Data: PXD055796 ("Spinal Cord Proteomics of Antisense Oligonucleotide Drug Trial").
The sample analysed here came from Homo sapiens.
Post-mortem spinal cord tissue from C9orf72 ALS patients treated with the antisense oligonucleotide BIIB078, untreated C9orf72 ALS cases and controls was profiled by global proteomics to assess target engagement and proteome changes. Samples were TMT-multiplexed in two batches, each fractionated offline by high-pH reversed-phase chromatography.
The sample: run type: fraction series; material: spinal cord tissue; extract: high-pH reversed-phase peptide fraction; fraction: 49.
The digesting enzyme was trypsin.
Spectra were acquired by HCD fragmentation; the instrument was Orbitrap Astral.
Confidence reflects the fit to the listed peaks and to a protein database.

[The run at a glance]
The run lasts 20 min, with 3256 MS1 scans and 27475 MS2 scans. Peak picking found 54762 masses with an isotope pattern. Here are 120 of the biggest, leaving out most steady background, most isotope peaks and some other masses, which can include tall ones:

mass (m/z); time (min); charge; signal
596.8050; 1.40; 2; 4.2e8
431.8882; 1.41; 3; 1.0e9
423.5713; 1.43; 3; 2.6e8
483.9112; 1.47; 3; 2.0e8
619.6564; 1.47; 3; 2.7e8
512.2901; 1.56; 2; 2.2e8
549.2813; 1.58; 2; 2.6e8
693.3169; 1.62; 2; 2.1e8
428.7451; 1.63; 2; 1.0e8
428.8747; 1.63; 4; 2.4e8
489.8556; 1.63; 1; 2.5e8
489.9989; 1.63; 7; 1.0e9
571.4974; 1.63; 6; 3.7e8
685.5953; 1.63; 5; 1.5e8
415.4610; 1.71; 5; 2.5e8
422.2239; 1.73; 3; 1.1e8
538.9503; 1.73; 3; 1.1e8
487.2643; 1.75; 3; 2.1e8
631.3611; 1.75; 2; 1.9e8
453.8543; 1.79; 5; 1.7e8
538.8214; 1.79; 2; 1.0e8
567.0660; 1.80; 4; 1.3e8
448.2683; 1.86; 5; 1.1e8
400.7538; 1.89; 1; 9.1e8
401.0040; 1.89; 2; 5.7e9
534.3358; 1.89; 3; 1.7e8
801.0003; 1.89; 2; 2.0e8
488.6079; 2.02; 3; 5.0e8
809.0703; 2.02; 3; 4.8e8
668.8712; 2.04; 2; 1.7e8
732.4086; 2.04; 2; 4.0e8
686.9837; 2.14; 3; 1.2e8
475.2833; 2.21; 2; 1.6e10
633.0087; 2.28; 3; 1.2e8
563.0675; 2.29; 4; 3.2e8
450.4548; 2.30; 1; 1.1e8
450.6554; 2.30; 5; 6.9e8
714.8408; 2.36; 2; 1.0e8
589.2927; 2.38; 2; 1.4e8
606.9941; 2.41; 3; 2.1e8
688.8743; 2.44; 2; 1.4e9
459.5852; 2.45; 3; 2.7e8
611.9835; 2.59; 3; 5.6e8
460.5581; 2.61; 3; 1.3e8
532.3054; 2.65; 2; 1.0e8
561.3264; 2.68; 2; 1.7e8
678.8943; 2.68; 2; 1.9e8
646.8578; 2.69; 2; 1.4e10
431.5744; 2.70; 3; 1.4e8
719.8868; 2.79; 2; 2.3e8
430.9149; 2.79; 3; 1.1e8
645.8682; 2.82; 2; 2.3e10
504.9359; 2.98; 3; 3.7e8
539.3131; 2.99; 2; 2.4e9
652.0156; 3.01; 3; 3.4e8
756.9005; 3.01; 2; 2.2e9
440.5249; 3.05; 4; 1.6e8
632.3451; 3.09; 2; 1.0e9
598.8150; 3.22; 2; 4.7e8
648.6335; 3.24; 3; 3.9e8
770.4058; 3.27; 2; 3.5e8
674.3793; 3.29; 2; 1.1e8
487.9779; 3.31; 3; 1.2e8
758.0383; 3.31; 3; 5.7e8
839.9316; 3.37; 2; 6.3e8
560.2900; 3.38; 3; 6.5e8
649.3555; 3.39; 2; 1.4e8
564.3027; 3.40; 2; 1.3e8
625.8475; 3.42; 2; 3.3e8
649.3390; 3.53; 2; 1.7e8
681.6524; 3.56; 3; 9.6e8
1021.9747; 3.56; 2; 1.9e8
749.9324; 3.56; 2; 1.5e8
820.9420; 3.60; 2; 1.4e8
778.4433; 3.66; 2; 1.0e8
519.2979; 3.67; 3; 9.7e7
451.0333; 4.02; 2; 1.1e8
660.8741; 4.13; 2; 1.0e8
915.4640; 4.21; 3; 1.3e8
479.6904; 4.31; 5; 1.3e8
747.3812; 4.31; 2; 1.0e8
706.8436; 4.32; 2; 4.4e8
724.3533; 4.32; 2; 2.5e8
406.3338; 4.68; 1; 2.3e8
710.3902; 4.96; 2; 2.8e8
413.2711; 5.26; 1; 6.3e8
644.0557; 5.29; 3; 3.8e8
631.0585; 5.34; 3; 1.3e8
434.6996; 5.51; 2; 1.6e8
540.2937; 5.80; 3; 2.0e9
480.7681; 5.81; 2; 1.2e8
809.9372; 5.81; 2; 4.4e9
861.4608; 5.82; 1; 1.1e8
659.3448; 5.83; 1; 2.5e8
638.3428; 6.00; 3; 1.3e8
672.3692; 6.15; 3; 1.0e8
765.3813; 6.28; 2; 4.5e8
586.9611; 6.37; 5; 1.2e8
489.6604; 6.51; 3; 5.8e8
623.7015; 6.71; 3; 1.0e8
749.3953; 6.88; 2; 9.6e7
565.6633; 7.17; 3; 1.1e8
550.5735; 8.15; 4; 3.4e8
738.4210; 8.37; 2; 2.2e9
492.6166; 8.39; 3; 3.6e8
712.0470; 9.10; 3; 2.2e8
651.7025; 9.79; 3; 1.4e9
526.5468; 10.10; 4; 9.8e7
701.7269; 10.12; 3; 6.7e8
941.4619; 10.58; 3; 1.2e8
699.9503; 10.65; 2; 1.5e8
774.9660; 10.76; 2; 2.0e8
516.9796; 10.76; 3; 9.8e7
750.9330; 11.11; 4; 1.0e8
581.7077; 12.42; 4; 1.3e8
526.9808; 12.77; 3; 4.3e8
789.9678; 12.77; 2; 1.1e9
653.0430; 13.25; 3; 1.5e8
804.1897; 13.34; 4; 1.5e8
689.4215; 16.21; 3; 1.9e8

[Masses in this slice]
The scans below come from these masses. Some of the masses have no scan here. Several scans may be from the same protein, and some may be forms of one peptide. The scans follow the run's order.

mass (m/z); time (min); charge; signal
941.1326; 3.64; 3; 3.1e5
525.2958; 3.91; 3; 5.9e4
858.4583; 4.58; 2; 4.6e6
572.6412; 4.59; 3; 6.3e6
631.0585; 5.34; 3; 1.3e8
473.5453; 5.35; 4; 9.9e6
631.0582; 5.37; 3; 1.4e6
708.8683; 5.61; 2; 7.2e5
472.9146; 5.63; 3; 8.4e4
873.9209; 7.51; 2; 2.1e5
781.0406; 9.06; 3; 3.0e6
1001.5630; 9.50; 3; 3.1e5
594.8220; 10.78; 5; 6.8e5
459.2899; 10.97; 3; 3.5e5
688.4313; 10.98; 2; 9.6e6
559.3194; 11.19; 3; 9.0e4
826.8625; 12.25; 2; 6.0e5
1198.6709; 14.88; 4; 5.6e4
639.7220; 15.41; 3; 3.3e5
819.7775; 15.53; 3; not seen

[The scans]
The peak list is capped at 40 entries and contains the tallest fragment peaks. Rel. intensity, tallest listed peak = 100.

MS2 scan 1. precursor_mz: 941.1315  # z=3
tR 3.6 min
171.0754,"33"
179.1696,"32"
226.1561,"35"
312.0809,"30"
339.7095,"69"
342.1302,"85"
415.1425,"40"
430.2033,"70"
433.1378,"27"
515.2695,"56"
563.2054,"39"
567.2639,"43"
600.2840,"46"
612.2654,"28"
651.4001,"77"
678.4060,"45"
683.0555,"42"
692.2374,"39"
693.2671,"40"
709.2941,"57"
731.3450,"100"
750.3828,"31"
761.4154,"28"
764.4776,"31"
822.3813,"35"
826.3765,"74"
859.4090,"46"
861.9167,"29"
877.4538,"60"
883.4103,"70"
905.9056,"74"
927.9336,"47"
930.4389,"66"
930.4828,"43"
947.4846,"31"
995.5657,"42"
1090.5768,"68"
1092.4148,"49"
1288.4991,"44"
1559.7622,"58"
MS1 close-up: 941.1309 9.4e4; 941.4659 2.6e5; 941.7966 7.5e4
Fragment matches:
651.4001 y3 +AEK(tmtpro)
764.4776 y4 +I
995.5657 y6 +AC(cam)
731.3450 b3 +(tmtpro)-HEC(cam)
859.4090 b4 +Q
430.2033 b4 2+
930.4389 b5 +A
600.2840 b8 2+ +N(deam)GP
342.1302 PED internal
Assignment: (tmtpro)-HEC(cam)QAN(deam)GPEDLNRAC(cam)IAEK(tmtpro)
Certainty: unlikely
Close rivals: (tmtpro)-HEC(cam)QANGPEDLN(deam)RAC(cam)IAEK(tmtpro) (unlikely)

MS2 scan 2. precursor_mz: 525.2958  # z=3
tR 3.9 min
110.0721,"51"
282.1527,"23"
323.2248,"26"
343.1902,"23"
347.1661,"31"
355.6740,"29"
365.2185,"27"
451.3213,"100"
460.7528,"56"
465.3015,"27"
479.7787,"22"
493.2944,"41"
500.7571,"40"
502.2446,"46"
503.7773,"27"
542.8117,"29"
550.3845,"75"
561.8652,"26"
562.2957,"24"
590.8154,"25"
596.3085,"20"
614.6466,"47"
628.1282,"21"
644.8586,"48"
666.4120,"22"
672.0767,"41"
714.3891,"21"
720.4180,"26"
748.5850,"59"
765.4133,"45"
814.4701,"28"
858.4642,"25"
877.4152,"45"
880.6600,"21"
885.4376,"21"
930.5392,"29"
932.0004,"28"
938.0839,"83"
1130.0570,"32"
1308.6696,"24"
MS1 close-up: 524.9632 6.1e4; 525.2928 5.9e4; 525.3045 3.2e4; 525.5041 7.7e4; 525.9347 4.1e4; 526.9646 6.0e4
Fragment matches: no assignments
Assignment: unassigned

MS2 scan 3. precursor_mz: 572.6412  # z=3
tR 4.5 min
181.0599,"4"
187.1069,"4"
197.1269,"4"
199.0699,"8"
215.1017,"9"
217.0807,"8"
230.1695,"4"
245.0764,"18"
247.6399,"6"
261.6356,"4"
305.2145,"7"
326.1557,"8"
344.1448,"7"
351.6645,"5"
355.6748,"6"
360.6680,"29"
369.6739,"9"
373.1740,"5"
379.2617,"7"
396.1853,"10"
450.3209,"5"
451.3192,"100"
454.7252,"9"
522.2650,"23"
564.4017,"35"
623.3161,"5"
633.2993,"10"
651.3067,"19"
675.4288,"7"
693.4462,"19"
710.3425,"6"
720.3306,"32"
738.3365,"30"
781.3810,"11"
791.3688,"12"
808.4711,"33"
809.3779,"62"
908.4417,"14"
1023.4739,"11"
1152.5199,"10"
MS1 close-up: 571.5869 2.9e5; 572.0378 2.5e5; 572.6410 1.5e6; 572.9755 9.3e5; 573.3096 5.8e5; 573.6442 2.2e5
Fragment matches:
451.3192 y1 +K(tmtpro)
564.4017 y2 +L
693.4462 y3 +E
808.4711 y4 +D
522.2650 b2 +(tmtpro)-GC(cam)
651.3067 b3 +E
738.3365 b4 +S
809.3779 b5 +A
908.4417 b6 +V
1023.4739 b7 +D
1152.5199 b8 +E
675.4288 y3-H2O
633.2993 b3-H2O
720.3306 b4-H2O
791.3688 b5-H2O
623.3161 a3
710.3425 a4
781.3810 a5
187.1069 VD-CO internal
199.0699 ES-H2O internal
215.1017 VD internal
217.0807 ES internal
245.0764 DE internal
344.1448 VDE internal
305.2145 cleaved tag
Assignment: (tmtpro)-GC(cam)ESAVDELK(tmtpro)
Certainty: confident

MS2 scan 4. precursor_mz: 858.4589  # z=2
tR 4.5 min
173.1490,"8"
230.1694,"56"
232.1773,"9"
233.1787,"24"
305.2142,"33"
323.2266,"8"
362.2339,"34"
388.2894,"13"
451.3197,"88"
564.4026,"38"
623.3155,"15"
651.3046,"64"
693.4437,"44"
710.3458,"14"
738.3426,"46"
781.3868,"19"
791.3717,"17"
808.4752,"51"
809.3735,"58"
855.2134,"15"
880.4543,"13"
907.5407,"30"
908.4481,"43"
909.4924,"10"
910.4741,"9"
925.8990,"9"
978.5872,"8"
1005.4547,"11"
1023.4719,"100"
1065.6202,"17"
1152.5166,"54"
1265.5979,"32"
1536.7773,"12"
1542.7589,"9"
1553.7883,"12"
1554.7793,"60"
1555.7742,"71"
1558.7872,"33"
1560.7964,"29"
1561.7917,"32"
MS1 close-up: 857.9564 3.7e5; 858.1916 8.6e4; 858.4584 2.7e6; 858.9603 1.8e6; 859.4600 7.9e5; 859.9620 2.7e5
The same neutral mass as scan 3, at another charge and at about the same time. Recurring here: scan 3's b5, b6, b7, b8, y1, y2, y3 and y4.
Fragment matches:
451.3197 y1 +K(tmtpro)
564.4026 y2 +L
693.4437 y3 +E
808.4752 y4 +D
907.5407 y5 +V
978.5872 y6 +A
1065.6202 y7 +S
362.2339 b1 +(tmtpro)-G
651.3046 b3 +C(cam)E
738.3426 b4 +S
809.3735 b5 +A
908.4481 b6 +V
1023.4719 b7 +D
1152.5166 b8 +E
1265.5979 b9 +L
791.3717 b5-H2O
1005.4547 b7-H2O
623.3155 a3
710.3458 a4
781.3868 a5
880.4543 a6
305.2142 cleaved tag
Assignment: (tmtpro)-GC(cam)ESAVDELK(tmtpro)
Certainty: confident

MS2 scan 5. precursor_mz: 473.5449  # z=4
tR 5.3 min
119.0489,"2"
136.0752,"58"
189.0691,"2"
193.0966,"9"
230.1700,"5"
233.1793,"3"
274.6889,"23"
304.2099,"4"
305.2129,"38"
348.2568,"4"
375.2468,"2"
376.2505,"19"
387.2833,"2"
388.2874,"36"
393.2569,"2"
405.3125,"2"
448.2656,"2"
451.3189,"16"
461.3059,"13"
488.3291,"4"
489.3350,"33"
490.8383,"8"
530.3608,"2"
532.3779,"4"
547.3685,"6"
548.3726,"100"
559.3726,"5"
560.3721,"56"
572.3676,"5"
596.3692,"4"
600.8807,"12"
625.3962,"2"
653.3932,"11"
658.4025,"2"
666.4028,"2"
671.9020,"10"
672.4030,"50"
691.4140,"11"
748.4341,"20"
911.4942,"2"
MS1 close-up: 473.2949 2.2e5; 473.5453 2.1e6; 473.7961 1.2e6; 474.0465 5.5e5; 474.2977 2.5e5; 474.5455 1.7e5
Fragment matches:
451.3189 y1 +K(tmtpro)
548.3726 y2 +P
274.6889 y2 2+
490.8383 y3 2+ +K(tmtpro)
572.3676 y4 2+ +Y
600.8807 y5 2+ +G
666.4028 y6 2+ +M
376.2505 b1 +(tmtpro)-A
489.3350 b2 +L
560.3721 b3 +A
691.4140 b4 +M
748.4341 b5 +G
911.4942 b6 +Y
672.4030 b7 2+ +K(tmtpro)
530.3608 y2-H2O
348.2568 a1
532.3779 a3
189.0691 MG internal
596.3692 YK(tmtpro) internal
653.3932 GYK(tmtpro) internal
136.0752 imm. Y
305.2129 cleaved tag
Assignment: (tmtpro)-ALAMGYK(tmtpro)PK(tmtpro)
Certainty: confident

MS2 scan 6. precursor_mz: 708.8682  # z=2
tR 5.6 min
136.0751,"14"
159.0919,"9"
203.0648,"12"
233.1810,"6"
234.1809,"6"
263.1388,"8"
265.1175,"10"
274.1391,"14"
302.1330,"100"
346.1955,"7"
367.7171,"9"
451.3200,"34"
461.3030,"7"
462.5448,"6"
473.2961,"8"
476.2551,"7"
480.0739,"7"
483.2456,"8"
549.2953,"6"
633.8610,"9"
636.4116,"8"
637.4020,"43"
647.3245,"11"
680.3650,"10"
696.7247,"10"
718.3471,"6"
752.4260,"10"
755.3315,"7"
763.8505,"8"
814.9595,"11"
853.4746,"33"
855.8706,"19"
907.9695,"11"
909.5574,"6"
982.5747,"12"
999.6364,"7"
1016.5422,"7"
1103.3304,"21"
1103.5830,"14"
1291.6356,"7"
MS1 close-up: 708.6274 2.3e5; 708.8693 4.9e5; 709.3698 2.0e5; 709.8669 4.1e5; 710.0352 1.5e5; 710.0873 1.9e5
Fragment matches:
451.3200 y1 +K(tmtpro)
637.4020 y2 +W
752.4260 y3 +D
853.4746 y4 +T
1016.5422 y5 +Y
203.0648 b2 +SD
302.1330 b3 +V
549.2953 y6-H2O 2+
274.1391 a3
263.1388 VY internal
265.1175 YT internal
136.0751 imm. Y
159.0919 imm. W
Assignment: SDVVYTDWK(tmtpro)
Certainty: confident

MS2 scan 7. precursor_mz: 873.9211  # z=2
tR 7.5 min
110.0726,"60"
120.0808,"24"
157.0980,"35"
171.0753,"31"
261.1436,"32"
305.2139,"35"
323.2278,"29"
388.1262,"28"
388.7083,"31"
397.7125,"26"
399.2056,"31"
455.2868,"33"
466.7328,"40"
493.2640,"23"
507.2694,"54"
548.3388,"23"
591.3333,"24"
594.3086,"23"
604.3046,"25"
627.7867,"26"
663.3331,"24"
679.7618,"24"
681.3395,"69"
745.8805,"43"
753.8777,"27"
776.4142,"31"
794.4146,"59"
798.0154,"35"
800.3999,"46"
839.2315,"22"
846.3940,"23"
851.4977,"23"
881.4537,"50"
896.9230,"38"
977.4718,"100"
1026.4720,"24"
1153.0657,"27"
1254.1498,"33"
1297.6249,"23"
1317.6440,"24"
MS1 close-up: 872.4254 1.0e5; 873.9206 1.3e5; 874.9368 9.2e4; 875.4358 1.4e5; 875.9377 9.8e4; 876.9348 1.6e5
Fragment matches:
261.1436 y2 +LE
507.2694 b2 +(tmtpro)-DS
594.3086 b3 +S
681.3395 b4 +S
794.4146 b5 +L
881.4537 b6 +S
663.3331 b4-H2O
776.4142 b5-H2O
305.2139 cleaved tag
Assignment: (tmtpro)-DSSSLSSC(cam)TSGILE
Certainty: probable

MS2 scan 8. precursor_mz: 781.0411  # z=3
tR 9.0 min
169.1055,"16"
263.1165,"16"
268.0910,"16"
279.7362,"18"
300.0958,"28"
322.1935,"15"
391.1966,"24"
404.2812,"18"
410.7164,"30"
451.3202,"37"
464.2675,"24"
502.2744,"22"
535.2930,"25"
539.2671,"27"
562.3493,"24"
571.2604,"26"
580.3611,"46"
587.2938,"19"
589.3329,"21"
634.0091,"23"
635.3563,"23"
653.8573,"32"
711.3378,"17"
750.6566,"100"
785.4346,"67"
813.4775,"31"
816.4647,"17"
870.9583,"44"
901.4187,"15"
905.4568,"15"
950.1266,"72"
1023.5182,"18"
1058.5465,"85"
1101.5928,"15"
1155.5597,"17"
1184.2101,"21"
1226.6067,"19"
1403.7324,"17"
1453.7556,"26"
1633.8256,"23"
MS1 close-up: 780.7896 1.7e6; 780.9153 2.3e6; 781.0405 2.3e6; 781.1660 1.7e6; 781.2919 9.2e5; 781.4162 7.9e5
Fragment matches: no assignments
Assignment: no reliable match

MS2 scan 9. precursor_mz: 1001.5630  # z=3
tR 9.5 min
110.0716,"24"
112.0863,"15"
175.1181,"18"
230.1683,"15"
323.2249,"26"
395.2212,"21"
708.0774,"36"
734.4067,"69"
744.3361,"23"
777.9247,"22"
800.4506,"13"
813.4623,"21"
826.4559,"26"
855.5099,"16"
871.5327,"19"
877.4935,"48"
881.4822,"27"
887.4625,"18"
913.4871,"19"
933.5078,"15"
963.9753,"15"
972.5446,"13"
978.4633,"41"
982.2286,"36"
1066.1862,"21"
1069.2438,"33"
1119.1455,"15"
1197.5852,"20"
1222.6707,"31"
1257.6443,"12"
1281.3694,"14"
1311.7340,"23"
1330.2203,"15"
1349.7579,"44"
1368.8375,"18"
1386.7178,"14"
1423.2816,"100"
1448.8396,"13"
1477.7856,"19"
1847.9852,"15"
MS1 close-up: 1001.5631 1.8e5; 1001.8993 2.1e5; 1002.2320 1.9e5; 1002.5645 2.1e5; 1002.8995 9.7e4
Fragment matches: no assignments
Assignment: no confident match

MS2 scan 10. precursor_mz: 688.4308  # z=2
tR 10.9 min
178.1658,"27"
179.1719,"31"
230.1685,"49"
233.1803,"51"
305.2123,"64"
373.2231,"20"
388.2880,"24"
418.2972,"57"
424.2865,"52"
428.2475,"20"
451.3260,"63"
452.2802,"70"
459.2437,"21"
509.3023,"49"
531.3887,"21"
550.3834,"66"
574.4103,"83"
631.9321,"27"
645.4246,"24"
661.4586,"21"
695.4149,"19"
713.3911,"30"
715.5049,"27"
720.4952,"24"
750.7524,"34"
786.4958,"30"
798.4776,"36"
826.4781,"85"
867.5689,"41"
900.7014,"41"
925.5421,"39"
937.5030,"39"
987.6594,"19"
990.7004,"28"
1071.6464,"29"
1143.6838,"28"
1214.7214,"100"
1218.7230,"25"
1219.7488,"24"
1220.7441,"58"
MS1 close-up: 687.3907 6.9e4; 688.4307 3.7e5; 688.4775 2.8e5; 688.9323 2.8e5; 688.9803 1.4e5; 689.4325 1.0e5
Fragment matches:
451.3260 y1 +K(tmtpro)
550.3834 y2 +V
720.4952 y4 +GL
867.5689 y5 +F
452.2802 b1 +(tmtpro)-F
509.3023 b2 +G
713.3911 b4 +FG
826.4781 b5 +L
925.5421 b6 +V
424.2865 a1
798.4776 a5
305.2123 cleaved tag
Assignment: (tmtpro)-FGFGLVK(tmtpro)
Certainty: confident

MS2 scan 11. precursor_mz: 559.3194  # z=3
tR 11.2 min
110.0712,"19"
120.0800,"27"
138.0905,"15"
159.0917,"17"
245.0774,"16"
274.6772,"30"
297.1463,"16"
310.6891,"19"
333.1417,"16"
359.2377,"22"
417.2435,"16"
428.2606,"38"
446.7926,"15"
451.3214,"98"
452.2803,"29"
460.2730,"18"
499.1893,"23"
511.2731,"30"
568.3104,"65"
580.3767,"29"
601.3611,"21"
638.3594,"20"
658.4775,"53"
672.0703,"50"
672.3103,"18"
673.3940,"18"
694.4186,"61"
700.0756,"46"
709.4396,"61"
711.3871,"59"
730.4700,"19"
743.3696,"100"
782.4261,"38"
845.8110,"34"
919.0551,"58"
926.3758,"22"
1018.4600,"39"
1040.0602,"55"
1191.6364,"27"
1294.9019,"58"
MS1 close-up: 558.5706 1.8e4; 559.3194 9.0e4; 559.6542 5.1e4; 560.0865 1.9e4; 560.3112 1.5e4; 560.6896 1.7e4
Fragment matches:
451.3214 y1 +K(tmtpro)
694.4186 y3 +GW
452.2803 b1 +(tmtpro)-F
711.3871 b3 +MQ
782.4261 b4 +A
310.6891 y2-NH3 2+
120.0800 imm. F
159.0917 imm. W
Assignment: (tmtpro)-FMQAVTGWK(tmtpro)
Certainty: likely

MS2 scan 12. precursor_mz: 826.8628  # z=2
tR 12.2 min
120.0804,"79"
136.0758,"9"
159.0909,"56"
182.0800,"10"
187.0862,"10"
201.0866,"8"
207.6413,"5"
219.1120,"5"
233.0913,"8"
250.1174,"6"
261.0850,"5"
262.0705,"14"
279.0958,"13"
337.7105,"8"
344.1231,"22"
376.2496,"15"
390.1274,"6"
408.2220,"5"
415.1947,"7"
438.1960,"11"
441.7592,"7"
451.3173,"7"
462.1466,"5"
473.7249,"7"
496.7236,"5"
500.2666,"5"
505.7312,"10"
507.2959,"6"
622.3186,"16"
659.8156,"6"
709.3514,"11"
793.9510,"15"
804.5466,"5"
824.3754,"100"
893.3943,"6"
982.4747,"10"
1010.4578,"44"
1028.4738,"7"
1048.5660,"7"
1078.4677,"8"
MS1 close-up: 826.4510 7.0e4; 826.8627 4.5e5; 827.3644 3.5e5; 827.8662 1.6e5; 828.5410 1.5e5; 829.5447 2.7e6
Fragment matches:
182.0800 y1 +Y
376.2496 b1 +(tmtpro)-A
507.2959 b2 +M
622.3186 b3 +D
709.3514 b4 +S
824.3754 b5 +D
1010.4578 b6 +W
279.0958 y2-NH3
201.0866 AE internal
219.1120 FA internal
120.0804 imm. F
136.0758 imm. Y
159.0909 imm. W
Assignment: (tmtpro)-AMDSDWFAENY
Certainty: confident

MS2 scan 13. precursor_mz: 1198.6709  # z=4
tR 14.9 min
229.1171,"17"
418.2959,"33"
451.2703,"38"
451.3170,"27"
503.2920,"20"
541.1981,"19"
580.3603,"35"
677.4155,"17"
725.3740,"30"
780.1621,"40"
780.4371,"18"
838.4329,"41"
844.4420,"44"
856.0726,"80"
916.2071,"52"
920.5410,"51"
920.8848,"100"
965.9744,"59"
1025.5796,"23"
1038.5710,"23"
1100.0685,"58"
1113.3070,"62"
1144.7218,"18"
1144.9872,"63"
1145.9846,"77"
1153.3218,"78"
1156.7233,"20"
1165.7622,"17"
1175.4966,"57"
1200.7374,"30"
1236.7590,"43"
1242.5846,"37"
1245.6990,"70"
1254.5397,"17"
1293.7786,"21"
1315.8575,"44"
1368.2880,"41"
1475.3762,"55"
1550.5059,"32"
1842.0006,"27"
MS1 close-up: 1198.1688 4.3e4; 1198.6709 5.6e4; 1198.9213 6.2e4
Fragment matches:
451.3170 y1 +K(tmtpro)
580.3603 y2 +E
780.4371 y4 +AE
418.2959 b1 +(tmtpro)-L
1165.7622 b5
856.0726 b7 2+ +IK(tmtpro)
1200.7374 b14 2+
920.5410 b18 3+
Assignment: (tmtpro)-LK(tmtpro)PAFIK(tmtpro)PYGTVTAANSSFLTDGASAMLIMAEEK(tmtpro) at M+2
Certainty: possible

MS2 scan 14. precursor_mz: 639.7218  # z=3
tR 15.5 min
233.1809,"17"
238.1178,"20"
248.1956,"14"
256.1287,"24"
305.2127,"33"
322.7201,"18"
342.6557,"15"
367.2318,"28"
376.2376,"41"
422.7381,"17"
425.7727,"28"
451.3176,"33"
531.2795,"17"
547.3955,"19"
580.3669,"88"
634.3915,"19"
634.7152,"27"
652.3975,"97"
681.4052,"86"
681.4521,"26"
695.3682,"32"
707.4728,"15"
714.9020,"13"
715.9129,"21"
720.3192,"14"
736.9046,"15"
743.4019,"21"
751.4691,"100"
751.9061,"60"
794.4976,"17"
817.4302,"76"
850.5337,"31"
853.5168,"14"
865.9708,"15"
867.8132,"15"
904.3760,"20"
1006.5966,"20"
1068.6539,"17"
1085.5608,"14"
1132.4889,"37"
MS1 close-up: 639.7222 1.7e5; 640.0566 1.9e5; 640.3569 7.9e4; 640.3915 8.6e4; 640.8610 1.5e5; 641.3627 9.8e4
Fragment matches:
451.3176 y1 +K(tmtpro)
580.3669 y2 +E
681.4052 y3 +T
794.4976 y4 +L
652.3975 b3 +(tmtpro)-FLS
751.4691 b4 +V
850.5337 b5 +V
634.3915 b3-H2O
1006.5966 b7-H2O
305.2127 cleaved tag
Assignment: (tmtpro)-FLSVVSSVLTEK(tmtpro)
Certainty: confident

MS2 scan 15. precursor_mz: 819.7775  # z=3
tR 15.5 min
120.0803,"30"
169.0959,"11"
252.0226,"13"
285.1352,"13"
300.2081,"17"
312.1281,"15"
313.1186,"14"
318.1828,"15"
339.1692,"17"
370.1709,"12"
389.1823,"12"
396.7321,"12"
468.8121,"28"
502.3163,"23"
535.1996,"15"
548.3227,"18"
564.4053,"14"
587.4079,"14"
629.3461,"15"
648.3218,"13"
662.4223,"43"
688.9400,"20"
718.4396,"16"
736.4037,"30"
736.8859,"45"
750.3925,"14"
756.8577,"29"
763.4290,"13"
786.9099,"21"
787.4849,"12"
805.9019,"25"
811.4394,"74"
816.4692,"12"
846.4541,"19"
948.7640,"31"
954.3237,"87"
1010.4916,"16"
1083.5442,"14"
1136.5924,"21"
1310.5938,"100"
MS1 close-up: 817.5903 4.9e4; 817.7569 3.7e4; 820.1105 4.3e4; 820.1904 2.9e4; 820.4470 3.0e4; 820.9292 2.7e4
Fragment matches:
629.3461 y5
662.4223 b3 +(tmtpro)-PFL
120.0803 imm. F
Assignment: (tmtpro)-PFLFAVYDQSATALHFLGR
Certainty: possible

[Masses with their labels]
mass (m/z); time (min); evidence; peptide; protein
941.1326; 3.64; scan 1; (tmtpro)-HEC(cam)QAN(deam)GPEDLNRAC(cam)IAEK(tmtpro) (only a guess); DSTN, if the peptide is right
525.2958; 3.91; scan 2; no label; -
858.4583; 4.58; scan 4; (tmtpro)-GC(cam)ESAVDELK(tmtpro); SHTN1
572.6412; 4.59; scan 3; (tmtpro)-GC(cam)ESAVDELK(tmtpro); SHTN1
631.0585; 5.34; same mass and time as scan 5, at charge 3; (tmtpro)-ALAMGYK(tmtpro)PK(tmtpro); HADHB
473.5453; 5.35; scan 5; (tmtpro)-ALAMGYK(tmtpro)PK(tmtpro); HADHB
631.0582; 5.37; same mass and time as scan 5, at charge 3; (tmtpro)-ALAMGYK(tmtpro)PK(tmtpro); HADHB
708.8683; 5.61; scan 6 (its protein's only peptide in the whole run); SDVVYTDWK(tmtpro); ORM1 (rests on one peptide)
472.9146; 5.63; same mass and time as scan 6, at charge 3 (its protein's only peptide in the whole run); SDVVYTDWK(tmtpro); ORM1 (rests on one peptide)
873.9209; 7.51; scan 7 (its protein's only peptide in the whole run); (tmtpro)-DSSSLSSC(cam)TSGILE; CDC42EP4 (rests on one peptide)
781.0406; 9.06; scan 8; no label; -
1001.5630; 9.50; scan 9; no label; -
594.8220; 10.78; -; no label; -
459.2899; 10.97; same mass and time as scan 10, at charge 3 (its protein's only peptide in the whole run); (tmtpro)-FGFGLVK(tmtpro); VDAC2 (rests on one peptide)
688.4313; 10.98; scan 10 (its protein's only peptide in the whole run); (tmtpro)-FGFGLVK(tmtpro); VDAC2 (rests on one peptide)
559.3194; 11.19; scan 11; (tmtpro)-FMQAVTGWK(tmtpro) (uncertain); AGT, if the peptide is right
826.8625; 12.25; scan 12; (tmtpro)-AMDSDWFAENY; HADHB
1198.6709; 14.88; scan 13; (tmtpro)-LK(tmtpro)PAFIK(tmtpro)PYGTVTAANSSFLTDGASAMLIMAEEK(tmtpro) at M+2 (uncertain); HADHB, if the peptide is right
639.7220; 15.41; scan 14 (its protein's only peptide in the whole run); (tmtpro)-FLSVVSSVLTEK(tmtpro); HBZ (or a close relative) (rests on one peptide)
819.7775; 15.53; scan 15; (tmtpro)-PFLFAVYDQSATALHFLGR (uncertain); AGT, if the peptide is right

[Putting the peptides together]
- Scans 5 and 12: 2 peptides of Trifunctional enzyme subunit beta, mitochondrial (HADHB, P55084). These scans cover residues 326-334 and 392-402 of its 474 residues. Scan 13 may belong here too.